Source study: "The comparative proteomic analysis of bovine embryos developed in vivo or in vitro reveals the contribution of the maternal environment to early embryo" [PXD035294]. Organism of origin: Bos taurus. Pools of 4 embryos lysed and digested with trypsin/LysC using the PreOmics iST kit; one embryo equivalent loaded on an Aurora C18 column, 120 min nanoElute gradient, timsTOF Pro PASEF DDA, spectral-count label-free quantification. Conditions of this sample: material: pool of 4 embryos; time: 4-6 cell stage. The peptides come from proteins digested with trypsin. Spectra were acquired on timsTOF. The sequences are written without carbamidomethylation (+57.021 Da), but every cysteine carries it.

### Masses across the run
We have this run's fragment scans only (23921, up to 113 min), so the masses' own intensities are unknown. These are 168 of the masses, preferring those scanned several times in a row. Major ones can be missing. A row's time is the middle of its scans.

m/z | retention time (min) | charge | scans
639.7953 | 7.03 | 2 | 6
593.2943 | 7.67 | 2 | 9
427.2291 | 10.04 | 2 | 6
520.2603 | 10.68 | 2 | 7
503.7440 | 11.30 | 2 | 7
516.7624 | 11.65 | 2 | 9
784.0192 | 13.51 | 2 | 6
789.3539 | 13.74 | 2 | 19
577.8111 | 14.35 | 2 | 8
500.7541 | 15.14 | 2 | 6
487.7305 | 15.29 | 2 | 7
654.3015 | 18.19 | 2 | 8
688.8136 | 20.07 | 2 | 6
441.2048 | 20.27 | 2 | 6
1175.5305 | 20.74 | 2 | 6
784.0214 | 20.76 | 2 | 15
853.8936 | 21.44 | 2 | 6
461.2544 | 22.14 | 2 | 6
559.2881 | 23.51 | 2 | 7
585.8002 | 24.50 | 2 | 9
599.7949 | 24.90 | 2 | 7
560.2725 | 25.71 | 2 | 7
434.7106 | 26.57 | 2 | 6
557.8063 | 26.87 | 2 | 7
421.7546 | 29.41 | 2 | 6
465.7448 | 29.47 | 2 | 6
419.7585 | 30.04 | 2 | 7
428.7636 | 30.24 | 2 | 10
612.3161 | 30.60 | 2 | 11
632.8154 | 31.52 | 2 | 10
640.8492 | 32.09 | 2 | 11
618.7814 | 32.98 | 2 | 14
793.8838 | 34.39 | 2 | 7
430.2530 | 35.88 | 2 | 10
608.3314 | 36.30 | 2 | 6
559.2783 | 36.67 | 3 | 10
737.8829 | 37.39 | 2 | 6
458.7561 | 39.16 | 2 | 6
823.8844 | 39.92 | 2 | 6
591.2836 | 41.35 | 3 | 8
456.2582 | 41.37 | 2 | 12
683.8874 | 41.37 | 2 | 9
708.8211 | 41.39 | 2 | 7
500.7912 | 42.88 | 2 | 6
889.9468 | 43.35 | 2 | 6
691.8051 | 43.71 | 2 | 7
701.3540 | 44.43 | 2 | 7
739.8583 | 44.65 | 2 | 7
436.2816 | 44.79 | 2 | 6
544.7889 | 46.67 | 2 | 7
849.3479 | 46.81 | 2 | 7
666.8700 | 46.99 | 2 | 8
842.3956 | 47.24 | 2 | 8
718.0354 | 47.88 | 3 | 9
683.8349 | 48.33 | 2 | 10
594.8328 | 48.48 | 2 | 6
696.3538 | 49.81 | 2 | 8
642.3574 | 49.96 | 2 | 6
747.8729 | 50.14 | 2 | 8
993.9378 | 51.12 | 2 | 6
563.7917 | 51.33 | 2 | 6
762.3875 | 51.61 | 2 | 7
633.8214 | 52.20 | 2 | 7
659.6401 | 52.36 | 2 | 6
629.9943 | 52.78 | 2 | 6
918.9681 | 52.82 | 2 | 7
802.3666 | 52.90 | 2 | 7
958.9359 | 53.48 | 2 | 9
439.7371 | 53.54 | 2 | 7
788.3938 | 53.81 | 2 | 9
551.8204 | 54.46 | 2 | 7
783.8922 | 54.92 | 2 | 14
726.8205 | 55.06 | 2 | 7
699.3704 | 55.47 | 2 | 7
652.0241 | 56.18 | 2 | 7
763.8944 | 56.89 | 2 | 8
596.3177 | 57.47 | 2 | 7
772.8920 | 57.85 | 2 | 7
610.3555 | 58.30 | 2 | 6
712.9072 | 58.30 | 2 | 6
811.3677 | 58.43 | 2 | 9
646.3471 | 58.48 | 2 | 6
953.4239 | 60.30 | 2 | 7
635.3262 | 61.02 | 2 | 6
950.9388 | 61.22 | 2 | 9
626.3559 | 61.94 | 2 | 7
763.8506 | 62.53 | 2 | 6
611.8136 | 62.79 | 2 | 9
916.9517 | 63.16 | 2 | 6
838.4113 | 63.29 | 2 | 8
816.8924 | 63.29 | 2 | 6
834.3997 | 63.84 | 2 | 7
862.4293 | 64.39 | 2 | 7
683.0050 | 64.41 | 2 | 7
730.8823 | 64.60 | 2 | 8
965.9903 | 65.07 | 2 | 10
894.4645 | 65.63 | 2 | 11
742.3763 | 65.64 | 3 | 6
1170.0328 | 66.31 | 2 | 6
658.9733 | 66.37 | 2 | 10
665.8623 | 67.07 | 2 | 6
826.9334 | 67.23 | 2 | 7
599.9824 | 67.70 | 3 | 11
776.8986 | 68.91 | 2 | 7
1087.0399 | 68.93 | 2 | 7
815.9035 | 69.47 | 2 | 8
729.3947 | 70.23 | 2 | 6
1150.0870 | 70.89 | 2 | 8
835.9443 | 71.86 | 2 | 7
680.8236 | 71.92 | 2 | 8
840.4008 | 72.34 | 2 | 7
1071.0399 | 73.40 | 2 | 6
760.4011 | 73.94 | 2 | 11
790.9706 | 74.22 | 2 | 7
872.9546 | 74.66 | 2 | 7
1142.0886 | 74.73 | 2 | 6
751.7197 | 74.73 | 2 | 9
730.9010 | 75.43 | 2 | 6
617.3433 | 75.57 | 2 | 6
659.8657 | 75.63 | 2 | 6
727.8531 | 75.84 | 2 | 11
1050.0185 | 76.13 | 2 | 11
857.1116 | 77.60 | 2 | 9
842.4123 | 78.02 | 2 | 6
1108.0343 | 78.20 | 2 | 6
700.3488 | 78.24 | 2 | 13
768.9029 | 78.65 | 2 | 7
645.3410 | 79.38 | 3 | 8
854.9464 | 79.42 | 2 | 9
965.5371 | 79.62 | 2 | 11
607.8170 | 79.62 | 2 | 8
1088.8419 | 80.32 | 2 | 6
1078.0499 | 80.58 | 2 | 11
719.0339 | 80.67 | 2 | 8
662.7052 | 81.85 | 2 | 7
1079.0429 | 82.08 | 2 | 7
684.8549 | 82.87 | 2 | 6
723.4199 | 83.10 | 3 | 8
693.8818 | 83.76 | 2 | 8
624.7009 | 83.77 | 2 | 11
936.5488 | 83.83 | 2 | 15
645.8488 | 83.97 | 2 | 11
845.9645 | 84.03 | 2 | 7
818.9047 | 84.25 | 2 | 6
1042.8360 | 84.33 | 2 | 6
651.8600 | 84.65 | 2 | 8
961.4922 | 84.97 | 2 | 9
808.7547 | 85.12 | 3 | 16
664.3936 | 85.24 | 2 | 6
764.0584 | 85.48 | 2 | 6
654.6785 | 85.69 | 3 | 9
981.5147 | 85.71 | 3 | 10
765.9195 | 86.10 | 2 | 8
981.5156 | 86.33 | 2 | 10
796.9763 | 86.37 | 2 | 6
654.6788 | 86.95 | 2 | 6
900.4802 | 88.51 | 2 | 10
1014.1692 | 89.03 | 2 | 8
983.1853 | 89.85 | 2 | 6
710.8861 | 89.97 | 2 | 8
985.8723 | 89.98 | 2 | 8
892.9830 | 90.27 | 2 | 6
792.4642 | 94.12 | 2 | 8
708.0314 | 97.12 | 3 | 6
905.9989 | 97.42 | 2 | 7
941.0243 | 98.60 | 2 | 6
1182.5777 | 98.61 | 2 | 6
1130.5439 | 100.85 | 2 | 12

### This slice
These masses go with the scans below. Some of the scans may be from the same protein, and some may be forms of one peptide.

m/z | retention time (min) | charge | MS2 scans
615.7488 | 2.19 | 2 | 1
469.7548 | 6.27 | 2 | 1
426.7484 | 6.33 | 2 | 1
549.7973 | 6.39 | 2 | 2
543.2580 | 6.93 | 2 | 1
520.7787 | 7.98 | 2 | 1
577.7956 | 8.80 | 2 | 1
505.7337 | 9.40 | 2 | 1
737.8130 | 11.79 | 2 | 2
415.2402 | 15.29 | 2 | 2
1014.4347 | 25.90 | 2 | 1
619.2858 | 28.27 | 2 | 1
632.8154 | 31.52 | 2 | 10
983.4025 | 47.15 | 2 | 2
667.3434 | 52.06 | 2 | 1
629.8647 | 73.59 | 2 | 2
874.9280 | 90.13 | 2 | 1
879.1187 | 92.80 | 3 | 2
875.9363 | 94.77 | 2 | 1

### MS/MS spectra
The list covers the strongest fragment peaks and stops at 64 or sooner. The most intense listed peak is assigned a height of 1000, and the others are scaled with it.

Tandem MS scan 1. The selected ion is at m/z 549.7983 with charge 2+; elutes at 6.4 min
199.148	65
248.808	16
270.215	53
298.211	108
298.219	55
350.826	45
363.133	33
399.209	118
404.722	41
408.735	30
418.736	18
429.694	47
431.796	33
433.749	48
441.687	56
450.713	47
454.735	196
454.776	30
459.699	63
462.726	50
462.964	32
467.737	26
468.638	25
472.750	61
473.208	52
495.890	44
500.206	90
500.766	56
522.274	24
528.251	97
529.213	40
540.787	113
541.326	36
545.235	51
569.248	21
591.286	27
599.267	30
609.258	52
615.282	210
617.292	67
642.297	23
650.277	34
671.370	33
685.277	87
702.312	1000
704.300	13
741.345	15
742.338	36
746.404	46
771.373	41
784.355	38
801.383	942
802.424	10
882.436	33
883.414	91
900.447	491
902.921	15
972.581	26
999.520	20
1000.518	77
Annotation: 270.215 is a3, 298.211 is b3, 399.209 is y3, 528.251 is y4, 540.787 is p-H2O++, 615.282 is y5, 702.312 is y6, 784.355 is y7-NH3, 801.383 is y7, 882.436 is y8-H2O, 900.447 is y8, 999.520 is y9
Best hit: VVVVSSESHR
Est. probability: 99%
Protein: WW domain-containing oxidoreductase (WWOX, A0AAA9SXP0)

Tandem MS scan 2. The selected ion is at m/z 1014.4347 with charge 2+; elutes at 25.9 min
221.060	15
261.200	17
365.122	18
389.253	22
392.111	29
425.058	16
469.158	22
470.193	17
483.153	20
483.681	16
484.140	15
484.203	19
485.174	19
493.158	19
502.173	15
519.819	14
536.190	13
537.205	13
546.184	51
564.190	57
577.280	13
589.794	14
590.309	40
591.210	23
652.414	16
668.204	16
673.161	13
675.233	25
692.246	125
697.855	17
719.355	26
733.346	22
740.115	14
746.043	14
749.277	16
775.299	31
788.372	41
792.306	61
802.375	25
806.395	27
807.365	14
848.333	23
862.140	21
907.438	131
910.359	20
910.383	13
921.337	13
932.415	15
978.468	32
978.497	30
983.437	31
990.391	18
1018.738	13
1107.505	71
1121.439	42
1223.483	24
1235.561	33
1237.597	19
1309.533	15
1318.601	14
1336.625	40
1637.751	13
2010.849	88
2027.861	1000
Annotation: 392.111 is b3, 493.158 is b4, 546.184 is b5-H2O, 564.190 is b5, 590.309 is y5, 675.233 is b6-NH3, 692.246 is b6, 719.355 is y6, 775.299 is b7-H2O, 788.372 is y7-H2O, 806.395 is y7, 907.438 is y8, 978.468 is y9, 1107.505 is y10, 1121.439 is b10, 1235.561 is y11, 1309.533 is b12, 1318.601 is y12-H2O, 1336.625 is y12, 2027.861 is p
Best hit: DM[+15.9949]ETAQTQEATSEDSQLK
Est. probability: 99%
Protein: Microtubule-associated protein 4 (MAP4, P36225)

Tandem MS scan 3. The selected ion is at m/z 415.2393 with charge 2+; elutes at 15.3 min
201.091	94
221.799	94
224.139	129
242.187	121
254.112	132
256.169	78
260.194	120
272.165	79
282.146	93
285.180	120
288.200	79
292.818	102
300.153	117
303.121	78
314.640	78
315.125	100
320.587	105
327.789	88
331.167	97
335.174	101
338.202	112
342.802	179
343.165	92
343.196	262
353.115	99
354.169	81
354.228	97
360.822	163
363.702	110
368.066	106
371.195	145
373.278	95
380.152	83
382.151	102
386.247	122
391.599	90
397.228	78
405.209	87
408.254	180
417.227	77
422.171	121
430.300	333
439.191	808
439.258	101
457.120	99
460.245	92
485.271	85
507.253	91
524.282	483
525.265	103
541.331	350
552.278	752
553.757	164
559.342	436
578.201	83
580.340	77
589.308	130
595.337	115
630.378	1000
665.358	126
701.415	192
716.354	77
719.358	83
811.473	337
Annotation: 242.187 is y2-H2O, 254.112 is b3-NH3, 260.194 is y2, 300.153 is EGI internal, 373.278 is y3, 430.300 is y4, 439.191 is b5-H2O, 541.331 is y5-H2O, 552.278 is b6-H2O, 559.342 is y5, 630.378 is y6, 665.358 is b7-H2O, 701.415 is y7
Best hit: QAAEGIIK
Est. probability: 50%
Could also be: QAAEGILK (50%)
Protein: Intraflagellar transport 74 (IFT74, A0AAA9TKX2)

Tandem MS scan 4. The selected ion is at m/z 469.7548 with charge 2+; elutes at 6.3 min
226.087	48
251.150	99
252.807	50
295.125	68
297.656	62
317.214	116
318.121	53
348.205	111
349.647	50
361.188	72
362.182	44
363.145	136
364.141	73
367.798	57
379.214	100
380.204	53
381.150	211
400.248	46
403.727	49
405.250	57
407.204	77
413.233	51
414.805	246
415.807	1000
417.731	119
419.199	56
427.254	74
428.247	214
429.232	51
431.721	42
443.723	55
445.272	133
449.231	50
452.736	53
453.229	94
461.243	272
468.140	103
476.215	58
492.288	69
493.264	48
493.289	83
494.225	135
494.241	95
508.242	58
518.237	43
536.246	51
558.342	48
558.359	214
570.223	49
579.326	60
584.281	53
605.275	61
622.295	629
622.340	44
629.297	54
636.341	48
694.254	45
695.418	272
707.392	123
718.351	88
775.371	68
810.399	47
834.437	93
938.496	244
Annotation: 317.214 is y3, 363.145 is b3-H2O, 381.150 is b3, 403.727 is y7-H2O++, 428.247 is y4-NH3, 445.272 is y4, 461.243 is p-NH3++, 492.288 is HIQI internal, 494.241 is b4, 558.359 is y5, 605.275 is b5-NH3, 622.295 is b5, 695.418 is y6, 718.351 is b6-NH3, 775.371 is b7-NH3, 938.496 is p
Best hit: NEHIQIGK
Est. probability: 99%
Protein: DnaJ homolog subfamily C member 10 (DNAJC10, F1N151)

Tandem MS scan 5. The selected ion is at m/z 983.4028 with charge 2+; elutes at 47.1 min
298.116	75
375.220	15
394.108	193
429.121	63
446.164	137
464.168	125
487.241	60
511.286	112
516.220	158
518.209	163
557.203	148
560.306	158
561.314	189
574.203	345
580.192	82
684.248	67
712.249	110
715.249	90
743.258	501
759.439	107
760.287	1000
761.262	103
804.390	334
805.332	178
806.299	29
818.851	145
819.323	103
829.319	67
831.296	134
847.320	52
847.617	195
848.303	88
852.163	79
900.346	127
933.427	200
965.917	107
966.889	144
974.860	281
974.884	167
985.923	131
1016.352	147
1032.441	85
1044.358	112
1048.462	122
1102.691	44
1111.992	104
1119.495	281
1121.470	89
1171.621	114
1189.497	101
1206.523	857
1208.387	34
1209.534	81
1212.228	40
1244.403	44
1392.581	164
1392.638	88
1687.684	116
Annotation: 429.121 is b4-NH3, 516.220 is y9-NH3++, 560.306 is y5, 574.203 is b5, 743.258 is b6-NH3, 760.287 is b6, 804.390 is y7, 819.323 is a7, 829.319 is b7-H2O, 847.320 is b7, 900.346 is b8-H2O, 933.427 is y8, 974.884 is p-NH3++, 1016.352 is b9-NH3, 1048.462 is y9, 1119.495 is y10, 1189.497 is y11-NH3, 1206.523 is y11, 1392.581 is y12
Best hit: [+42.0106]-SSDNQWSADEDEGQLSR
Est. probability: 90%
Protein: HIG1 hypoxia inducible domain family member 1C (HIGD1C, G3MXZ2)

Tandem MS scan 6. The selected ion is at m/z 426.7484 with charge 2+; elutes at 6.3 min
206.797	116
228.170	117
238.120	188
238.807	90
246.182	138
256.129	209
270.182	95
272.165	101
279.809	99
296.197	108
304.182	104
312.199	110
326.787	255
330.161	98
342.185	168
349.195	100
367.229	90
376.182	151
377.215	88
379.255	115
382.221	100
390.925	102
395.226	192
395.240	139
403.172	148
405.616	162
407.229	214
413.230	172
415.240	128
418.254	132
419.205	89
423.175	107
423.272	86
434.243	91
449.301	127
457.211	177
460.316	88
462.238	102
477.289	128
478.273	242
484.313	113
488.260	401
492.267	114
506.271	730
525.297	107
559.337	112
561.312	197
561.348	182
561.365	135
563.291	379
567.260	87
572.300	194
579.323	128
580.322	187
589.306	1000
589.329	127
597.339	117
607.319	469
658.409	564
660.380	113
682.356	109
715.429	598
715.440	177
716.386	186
Annotation: 228.170 is y2-H2O, 238.120 is GPT-H2O internal, 246.182 is y2, 256.129 is GPT internal, 460.316 is y4, 488.260 is b5-H2O, 506.271 is b5, 561.365 is y5, 579.323 is a6, 589.306 is b6-H2O, 607.319 is b6, 658.409 is y6, 715.440 is y7
Best hit: HGPTITVK
Est. probability: 99%
Protein: Protein AMBP (AMBP, P00978)

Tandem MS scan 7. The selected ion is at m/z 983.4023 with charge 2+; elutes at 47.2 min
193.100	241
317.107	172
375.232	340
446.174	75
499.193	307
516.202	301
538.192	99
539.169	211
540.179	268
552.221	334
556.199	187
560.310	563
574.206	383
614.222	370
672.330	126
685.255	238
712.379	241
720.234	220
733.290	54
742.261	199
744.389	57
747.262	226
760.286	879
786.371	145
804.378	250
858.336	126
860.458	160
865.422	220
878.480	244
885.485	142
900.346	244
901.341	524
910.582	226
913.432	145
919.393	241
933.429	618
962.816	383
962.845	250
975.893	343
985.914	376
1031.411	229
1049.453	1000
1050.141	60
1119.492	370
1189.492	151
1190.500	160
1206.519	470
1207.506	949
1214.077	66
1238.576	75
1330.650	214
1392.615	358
Same precursor as scan 5 and at about the same time. Recurring here: scan 5's b5, b6, y5, y7, y8, y10 and y11.
Annotation: 317.107 is SDN internal, 375.232 is y3, 556.199 is b5-H2O, 560.310 is y5, 574.206 is b5, 672.330 is y6-NH3, 760.286 is b6, 786.371 is y7-H2O, 804.378 is y7, 900.346 is b8-H2O, 901.341 is b8-NH3, 933.429 is y8, 1031.411 is y9-NH3, 1119.492 is y10, 1189.492 is y11-NH3, 1190.500 is y11-NH3 iso1, 1206.519 is y11, 1392.615 is y12
Best hit: [+42.0106]-SSDNQWSADEDEGQLSR
Est. probability: 90%
Protein: HIG1 hypoxia inducible domain family member 1C (HIGD1C, G3MXZ2)

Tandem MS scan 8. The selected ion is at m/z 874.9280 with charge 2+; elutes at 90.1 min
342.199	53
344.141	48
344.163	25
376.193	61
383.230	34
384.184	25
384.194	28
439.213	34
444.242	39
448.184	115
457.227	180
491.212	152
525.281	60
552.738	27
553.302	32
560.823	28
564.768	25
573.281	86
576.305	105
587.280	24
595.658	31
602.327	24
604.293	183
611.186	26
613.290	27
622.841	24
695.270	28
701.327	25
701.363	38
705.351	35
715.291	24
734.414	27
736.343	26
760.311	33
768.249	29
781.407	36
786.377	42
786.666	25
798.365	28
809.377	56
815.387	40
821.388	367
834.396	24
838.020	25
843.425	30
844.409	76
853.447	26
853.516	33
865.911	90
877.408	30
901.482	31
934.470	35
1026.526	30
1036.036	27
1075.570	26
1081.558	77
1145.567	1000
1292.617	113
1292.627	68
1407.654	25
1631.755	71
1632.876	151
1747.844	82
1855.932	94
Annotation: 342.199 is b3, 344.141 is DLD internal, 384.184 is y4-CH4SO, 439.213 is b4-H2O, 448.184 is y4, 457.227 is b4, 491.212 is DLDF internal, 564.768 is y10-NH3++, 573.281 is y10++, 604.293 is b5, 798.365 is b7-NH3, 809.377 is y14-H2O++, 815.387 is b7, 821.388 is y7, 865.911 is p-H2O++, 934.470 is y8, 1081.558 is y10-CH4SO, 1145.567 is y10, 1292.627 is y11, 1407.654 is y12
Best hit: LDLDFPNLPYLM[+15.9949]D[-18.0106]GK
Est. probability: 85%
Protein: Glutathione S-transferase (GSTM3, Q2KIV8)

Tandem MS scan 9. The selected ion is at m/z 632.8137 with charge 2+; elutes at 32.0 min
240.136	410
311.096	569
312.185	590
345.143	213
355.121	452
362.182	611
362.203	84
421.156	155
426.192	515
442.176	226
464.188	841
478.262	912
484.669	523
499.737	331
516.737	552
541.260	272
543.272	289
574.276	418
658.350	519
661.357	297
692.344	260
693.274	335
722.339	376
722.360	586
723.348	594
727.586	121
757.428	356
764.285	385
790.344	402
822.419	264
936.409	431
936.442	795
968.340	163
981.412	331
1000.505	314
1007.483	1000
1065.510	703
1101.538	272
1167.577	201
Annotation: 240.136 is b3-H2O, 426.192 is b5-H2O, 478.262 is y4, 543.272 is b6, 574.276 is y11-H2O++, 658.350 is y6-CH4SO, 722.360 is y6, 936.442 is y8, 1000.505 is y10-CH4SO, 1007.483 is y9
Best hit: VTGADVPM[+15.9949]PYAK
Est. probability: 90%
Protein: Pyruvate dehydrogenase E1 component subunit beta, mitochondrial (PDHB, P11966)

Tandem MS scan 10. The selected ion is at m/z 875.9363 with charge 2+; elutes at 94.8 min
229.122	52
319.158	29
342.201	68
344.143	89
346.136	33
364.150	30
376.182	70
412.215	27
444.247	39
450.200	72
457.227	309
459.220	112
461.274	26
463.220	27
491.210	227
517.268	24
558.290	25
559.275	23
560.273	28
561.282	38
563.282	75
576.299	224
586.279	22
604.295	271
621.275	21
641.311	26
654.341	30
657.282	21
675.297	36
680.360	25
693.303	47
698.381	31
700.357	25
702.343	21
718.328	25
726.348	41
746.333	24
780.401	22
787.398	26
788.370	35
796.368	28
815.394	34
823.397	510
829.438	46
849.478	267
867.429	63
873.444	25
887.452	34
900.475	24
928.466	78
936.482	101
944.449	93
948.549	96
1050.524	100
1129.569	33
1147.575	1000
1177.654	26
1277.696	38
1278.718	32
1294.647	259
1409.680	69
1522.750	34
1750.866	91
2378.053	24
Compared with scan 8, this peptide measures about 2.02 Da heavier. Recurring here: that scan's b3, b4, b5 and b7. Moved by the same mass: scan 8's y4 to 450.200, y7 to 823.397, y8 to 936.482, y10 to 1147.575, y11 to 1294.647.
Annotation: 319.158 is y3, 342.201 is b3, 344.143 is DLD internal, 376.182 is LDF internal, 450.200 is y4, 457.227 is b4, 491.210 is DLDF internal, 563.282 is y5, 576.299 is a5, 586.279 is b5-H2O, 604.295 is b5, 698.381 is PNLPYL internal, 726.348 is y6, 787.398 is a7, 815.394 is b7, 823.397 is y7, 867.429 is p-NH3++, 900.475 is a8, 928.466 is b8, 936.482 is y8, 1050.524 is y9, 1129.569 is y10-H2O, 1147.575 is y10, 1294.647 is y11, 1409.680 is y12, 1522.750 is y13, 1750.866 is p
Best hit: LDLDFPNLPYLMDGK
Est. probability: 99%
Protein: Glutathione S-transferase (GSTM3, Q2KIV8)

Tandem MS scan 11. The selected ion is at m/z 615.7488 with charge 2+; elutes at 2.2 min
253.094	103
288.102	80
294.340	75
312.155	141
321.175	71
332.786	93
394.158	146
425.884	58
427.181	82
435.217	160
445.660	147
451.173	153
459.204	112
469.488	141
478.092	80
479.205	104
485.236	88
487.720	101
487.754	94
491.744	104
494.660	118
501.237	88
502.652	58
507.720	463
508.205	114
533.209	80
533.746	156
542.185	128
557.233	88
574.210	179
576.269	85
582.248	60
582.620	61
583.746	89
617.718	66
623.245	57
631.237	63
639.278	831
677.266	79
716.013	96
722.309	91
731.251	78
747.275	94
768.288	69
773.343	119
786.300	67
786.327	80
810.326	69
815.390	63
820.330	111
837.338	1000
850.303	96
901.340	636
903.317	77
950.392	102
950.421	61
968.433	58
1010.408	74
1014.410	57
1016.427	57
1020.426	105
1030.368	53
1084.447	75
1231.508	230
Annotation: 312.155 is b3-H2O, 321.175 is y3, 427.181 is b4-H2O, 435.217 is y4, 451.173 is y8++, 507.720 is y9++, 574.210 is b5-H2O, 582.248 is y5, 631.237 is b6-H2O, 639.278 is y6, 722.309 is y7-CH4SO, 768.288 is y7-H2O, 786.300 is y7, 837.338 is y8-CH4SO, 901.340 is y8, 950.421 is y9-CH4SO, 1014.410 is y9, 1084.447 is y10-NH3
Best hit: ESIDM[+15.9949]GM[+15.9949]NSSK
Est. probability: 99%
Protein: Adrenodoxin, mitochondrial (FDX1, P00257)

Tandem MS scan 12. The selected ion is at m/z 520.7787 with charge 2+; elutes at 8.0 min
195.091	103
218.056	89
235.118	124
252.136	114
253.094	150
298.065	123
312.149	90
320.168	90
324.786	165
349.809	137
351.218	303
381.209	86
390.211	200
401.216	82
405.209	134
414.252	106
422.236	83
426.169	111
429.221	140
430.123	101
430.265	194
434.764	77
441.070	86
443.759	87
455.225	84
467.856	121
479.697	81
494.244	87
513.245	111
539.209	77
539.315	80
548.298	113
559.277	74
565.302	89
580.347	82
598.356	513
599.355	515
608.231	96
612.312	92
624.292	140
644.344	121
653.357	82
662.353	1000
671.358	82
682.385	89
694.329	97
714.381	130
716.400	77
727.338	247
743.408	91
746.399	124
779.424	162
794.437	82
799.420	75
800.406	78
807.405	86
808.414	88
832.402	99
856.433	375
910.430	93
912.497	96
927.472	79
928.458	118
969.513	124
Annotation: 430.265 is y4-CH4SO, 565.302 is y5, 598.356 is y6-CH4SO, 644.344 is y6-H2O, 662.353 is y6, 694.329 is b7, 779.424 is a8, 799.420 is y7, 807.405 is b8, 808.414 is b8 iso1, 856.433 is y8, 969.513 is y9
Best hit: ALGHPAM[+15.9949]LSK
Est. probability: 99%
Protein: ubiquitinyl hydrolase 1 (USP9X, G5E630)

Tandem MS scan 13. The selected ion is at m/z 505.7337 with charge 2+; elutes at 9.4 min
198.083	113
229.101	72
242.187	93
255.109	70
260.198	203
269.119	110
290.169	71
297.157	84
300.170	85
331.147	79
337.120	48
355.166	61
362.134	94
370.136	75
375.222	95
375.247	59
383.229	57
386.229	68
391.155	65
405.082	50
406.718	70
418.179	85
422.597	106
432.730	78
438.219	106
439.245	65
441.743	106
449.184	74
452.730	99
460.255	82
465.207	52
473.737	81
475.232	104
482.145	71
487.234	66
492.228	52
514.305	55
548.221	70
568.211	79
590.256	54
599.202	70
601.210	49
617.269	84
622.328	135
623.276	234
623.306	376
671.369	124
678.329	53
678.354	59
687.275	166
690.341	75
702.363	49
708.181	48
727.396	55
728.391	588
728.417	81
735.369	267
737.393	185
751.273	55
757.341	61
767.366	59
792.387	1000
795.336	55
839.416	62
Annotation: 242.187 is y2-H2O, 260.198 is y2, 375.222 is y3, 473.737 is p-CH4SO++, 671.369 is y7-CH4SO, 678.354 is y6, 687.275 is b8-CH4SO, 728.391 is y8-CH4SO, 735.369 is y7, 751.273 is b8, 792.387 is y8
Best hit: AM[+15.9949]GGGM[+15.9949]VDLK
Est. probability: 99%
Protein: Inositol polyphosphate 1-phosphatase (INPP1, P21327)

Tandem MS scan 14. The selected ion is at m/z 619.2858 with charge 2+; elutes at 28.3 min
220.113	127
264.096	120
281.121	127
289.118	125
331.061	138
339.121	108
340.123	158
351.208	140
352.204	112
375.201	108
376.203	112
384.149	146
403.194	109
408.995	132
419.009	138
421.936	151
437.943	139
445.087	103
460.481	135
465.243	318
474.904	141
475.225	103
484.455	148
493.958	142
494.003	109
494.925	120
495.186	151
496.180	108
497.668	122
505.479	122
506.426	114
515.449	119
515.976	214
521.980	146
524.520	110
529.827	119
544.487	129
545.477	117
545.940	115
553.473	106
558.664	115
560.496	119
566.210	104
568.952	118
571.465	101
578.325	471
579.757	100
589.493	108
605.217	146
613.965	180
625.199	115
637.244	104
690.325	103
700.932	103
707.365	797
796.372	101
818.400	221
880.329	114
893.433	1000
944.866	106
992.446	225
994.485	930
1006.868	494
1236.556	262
Annotation: 351.208 is y3, 375.201 is INF internal, 384.149 is b4-H2O, 465.243 is y4, 578.325 is y5, 707.365 is y6, 818.400 is y7-H2O, 893.433 is y8, 994.485 is y9
Best hit: ENTGEEINFGK
Est. probability: 99%
Protein: Double-strand break repair protein (MRE11, A0AAA9TNG2)

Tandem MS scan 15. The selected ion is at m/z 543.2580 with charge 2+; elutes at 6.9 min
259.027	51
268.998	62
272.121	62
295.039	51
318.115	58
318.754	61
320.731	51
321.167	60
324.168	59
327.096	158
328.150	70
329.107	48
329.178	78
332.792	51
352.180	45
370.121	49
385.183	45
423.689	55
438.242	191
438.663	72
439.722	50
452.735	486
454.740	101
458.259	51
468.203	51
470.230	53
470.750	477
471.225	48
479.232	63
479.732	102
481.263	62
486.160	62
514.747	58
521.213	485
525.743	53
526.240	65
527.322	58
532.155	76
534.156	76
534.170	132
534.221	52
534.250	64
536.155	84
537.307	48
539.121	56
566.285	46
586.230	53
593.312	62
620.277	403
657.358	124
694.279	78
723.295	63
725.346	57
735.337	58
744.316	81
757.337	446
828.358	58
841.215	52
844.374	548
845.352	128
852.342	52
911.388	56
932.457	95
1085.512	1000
Annotation: 329.178 is b4, 470.230 is y8-H2O++, 479.232 is y8++, 514.747 is y9++, 521.213 is y4, 534.250 is p-H2O++, 620.277 is y5, 725.346 is b7, 757.337 is y6, 844.374 is y7, 911.388 is b9, 1085.512 is p
Best hit: GALSHVCGER
Est. probability: 99%
Protein: Inositol polyphosphate 1-phosphatase (INPP1, P21327)

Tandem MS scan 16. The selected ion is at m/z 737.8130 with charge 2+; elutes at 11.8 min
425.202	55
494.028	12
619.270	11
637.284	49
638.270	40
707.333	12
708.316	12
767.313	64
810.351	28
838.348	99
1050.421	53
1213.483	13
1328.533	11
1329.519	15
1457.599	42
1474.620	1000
Annotation: 425.202 is y3, 619.270 is y5-H2O, 637.284 is y5, 638.270 is b5, 708.316 is y6, 767.313 is b6, 810.351 is a7, 838.348 is b7, 1050.421 is b9, 1213.483 is b10, 1474.620 is p
Best hit: RYTCGEAPDYDK
Est. probability: 99%
Protein: Glutathione S-transferase (GSTM3, Q2KIV8)

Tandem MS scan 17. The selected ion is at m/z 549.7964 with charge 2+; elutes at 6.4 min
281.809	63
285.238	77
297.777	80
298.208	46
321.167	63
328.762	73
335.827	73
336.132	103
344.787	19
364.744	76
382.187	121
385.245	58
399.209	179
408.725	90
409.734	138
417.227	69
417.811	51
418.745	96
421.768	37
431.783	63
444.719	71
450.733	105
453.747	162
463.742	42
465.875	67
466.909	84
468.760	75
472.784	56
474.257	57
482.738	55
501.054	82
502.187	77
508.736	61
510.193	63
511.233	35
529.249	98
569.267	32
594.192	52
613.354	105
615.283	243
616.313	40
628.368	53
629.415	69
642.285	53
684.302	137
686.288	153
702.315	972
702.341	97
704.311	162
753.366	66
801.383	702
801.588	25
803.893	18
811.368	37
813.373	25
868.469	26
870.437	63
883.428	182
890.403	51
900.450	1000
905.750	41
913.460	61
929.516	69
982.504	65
The same precursor as scan 1 and at about the same time. Recurring here: that scan's b3, y3, y5, y6, y7 and y8.
Annotation: 298.208 is b3, 385.245 is VVVS internal, 399.209 is y3, 450.733 is y8++, 615.283 is y5, 684.302 is y6-H2O, 702.315 is y6, 801.383 is y7, 883.428 is y8-NH3, 900.450 is y8
Best hit: VVVVSSESHR
Est. probability: 99%
Protein: WW domain-containing oxidoreductase (WWOX, A0AAA9SXP0)

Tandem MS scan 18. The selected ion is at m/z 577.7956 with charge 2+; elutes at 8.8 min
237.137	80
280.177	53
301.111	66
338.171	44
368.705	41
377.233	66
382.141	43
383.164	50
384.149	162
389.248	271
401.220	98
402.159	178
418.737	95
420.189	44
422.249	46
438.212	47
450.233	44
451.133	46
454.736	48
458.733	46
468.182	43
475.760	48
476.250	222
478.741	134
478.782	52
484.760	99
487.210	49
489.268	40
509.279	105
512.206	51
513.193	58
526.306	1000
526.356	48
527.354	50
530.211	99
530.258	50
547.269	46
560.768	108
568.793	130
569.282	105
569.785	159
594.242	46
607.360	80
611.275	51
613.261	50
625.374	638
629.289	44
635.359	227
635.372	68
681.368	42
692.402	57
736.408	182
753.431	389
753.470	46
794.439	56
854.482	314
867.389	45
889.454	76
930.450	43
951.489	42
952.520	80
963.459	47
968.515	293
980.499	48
Annotation: 301.111 is b3, 368.705 is y6-NH3++, 384.149 is b4-H2O, 389.248 is y3, 402.159 is b4, 418.737 is y7-H2O++, 475.760 is y8-H2O++, 476.250 is y8-NH3++, 484.760 is y8++, 509.279 is y4-NH3, 512.206 is b5-H2O, 513.193 is b5-NH3, 526.306 is y4, 530.211 is b5, 568.793 is p-H2O++, 569.282 is p-NH3++, 607.360 is y5-H2O, 611.275 is b6-H2O, 625.374 is y5, 629.289 is b6, 736.408 is y6-NH3, 753.431 is y6, 854.482 is y7, 867.389 is b8, 951.489 is y8-NH3, 963.459 is b9-NH3, 968.515 is y8
Best hit: DANTQVHTLR
Est. probability: 99%
Protein: Formin-like protein 2 (FMNL2, A0A3Q1LSX9)

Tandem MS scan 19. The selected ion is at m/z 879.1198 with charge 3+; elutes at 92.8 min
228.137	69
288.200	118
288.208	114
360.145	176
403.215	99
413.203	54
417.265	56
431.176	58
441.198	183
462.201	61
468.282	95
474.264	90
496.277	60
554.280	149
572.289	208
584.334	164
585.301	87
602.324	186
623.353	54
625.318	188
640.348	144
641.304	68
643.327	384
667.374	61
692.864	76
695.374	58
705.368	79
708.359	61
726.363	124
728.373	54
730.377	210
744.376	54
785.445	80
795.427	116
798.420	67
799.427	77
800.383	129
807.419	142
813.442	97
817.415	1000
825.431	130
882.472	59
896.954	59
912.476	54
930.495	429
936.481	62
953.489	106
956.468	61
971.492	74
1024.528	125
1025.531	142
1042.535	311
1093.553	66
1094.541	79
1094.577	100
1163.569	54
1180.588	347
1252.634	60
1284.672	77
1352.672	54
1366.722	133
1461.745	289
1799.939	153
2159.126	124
Annotation: 288.200 is y2, 360.145 is b3, 441.198 is b4-H2O, 474.264 is y4, 554.280 is b5-H2O, 572.289 is b5, 585.301 is y5-NH3, 602.324 is y5, 625.318 is b6-H2O, 643.327 is b6, 726.363 is b7-H2O, 730.377 is y6, 744.376 is b7, 800.383 is y7-NH3, 817.415 is y7, 825.431 is b8-H2O, 896.954 is y16++, 912.476 is y8-H2O, 930.495 is y8, 953.489 is b9-H2O, 971.492 is b9, 1024.528 is b10-H2O, 1025.531 is b10-NH3, 1042.535 is b10, 1093.553 is y9, 1163.569 is y10-NH3, 1180.588 is y10, 1352.672 is y12, 1366.722 is b13-H2O, 2159.126 is y20-H2O
Best hit: EETVLATVQALQTASYLSQQADLR
Est. probability: 99%
Protein: Dolichyl-diphosphooligosaccharide--protein glycosyltransferase subunit 2 (RPN2, Q3SZI6)

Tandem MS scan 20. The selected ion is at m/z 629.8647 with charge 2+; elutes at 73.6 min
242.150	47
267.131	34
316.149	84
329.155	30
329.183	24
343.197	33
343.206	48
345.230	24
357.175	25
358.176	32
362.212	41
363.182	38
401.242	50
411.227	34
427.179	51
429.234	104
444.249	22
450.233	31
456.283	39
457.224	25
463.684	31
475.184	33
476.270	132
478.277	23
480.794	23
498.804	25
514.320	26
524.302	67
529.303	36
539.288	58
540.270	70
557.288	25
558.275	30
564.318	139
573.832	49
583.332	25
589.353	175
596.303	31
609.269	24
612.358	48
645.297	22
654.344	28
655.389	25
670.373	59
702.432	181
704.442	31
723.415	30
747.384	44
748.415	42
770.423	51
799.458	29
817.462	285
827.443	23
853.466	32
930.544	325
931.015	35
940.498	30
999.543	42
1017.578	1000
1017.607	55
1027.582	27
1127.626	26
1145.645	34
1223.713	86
Annotation: 242.150 is b2, 316.149 is SLD internal, 329.183 is b3, 343.206 is y6-NH3++, 363.182 is y3, 429.234 is SLDL internal, 476.270 is y4, 539.288 is b5-H2O, 540.270 is b5-NH3, 557.288 is b5, 564.318 is y10-H2O++, 589.353 is y5, 670.373 is b6, 702.432 is y6, 799.458 is y7-H2O, 817.462 is y7, 930.544 is y8, 1017.578 is y9, 1127.626 is y10-H2O, 1145.645 is y10
Best hit: LQSLDLLLDTK
Est. probability: 99%
Protein: Formin-like protein 2 (FMNL2, A0A3Q1LSX9)

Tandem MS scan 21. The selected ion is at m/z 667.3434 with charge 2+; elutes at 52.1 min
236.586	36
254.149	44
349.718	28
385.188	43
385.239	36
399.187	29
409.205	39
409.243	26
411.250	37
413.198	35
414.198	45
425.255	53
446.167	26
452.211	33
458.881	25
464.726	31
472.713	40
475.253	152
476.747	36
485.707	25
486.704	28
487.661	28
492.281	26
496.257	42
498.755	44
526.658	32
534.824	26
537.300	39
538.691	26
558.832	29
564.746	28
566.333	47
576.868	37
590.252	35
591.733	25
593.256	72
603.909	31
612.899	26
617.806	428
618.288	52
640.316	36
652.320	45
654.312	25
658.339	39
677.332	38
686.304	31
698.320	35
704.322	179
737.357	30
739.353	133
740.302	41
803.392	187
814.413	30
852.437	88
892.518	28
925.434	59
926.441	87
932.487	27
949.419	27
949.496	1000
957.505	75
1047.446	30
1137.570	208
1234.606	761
Annotation: 254.149 is b3, 385.188 is b4, 409.243 is y3, 413.198 is PLSD internal, 475.253 is y8++, 496.257 is PGMPL internal, 537.300 is y4, 617.806 is y11++, 652.320 is y5, 658.339 is p-H2O++, 704.322 is PLSDQY internal, 739.353 is y6, 852.437 is y7, 925.434 is b9, 932.487 is y8-NH3, 949.496 is y8, 1137.570 is y10, 1234.606 is y11
Best hit: VPGMPLSDQYVK
Est. probability: 99%
Protein: AP-3 complex subunit delta-1 (AP3D1, Q865S1)

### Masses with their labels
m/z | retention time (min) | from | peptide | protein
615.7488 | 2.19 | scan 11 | ESIDM[+15.9949]GM[+15.9949]NSSK | FDX1
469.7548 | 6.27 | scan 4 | NEHIQIGK | DNAJC10
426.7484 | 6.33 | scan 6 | HGPTITVK | AMBP
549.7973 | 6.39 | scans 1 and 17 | VVVVSSESHR | WWOX
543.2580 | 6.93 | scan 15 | GALSHVCGER | INPP1
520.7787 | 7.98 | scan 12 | ALGHPAM[+15.9949]LSK | USP9X
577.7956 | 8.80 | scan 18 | DANTQVHTLR | FMNL2
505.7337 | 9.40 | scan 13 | AM[+15.9949]GGGM[+15.9949]VDLK | INPP1
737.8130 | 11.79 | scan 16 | RYTCGEAPDYDK | GSTM3
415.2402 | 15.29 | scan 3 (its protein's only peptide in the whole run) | QAAEGIIK (I or L uncertain) | IFT74 (rests on one peptide)
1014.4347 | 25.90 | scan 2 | DM[+15.9949]ETAQTQEATSEDSQLK | MAP4
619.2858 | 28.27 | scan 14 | ENTGEEINFGK | MRE11
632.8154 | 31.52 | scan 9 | VTGADVPM[+15.9949]PYAK | PDHB
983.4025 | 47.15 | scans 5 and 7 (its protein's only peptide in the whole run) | [+42.0106]-SSDNQWSADEDEGQLSR | HIGD1C (rests on one peptide)
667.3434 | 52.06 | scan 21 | VPGMPLSDQYVK | AP3D1
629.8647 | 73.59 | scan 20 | LQSLDLLLDTK | FMNL2
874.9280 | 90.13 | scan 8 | LDLDFPNLPYLM[+15.9949]D[-18.0106]GK | GSTM3
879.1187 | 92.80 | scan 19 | EETVLATVQALQTASYLSQQADLR | RPN2
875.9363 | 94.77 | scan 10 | LDLDFPNLPYLMDGK | GSTM3

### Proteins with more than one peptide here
- Scans 8, 10 and 16: 2 peptides of Glutathione S-transferase (GSTM3, Q2KIV8). These scans cover residues 36-47 and 57-71 of its 225 residues.
- Scans 13 and 15: 2 peptides of Inositol polyphosphate 1-phosphatase (INPP1, P21327). These scans cover residues 275-284 and 327-336 of its 400 residues.
- Scans 18 and 20: 2 peptides of Formin-like protein 2 (FMNL2, A0A3Q1LSX9). These scans cover residues 443-452 and 846-856 of its 1095 residues.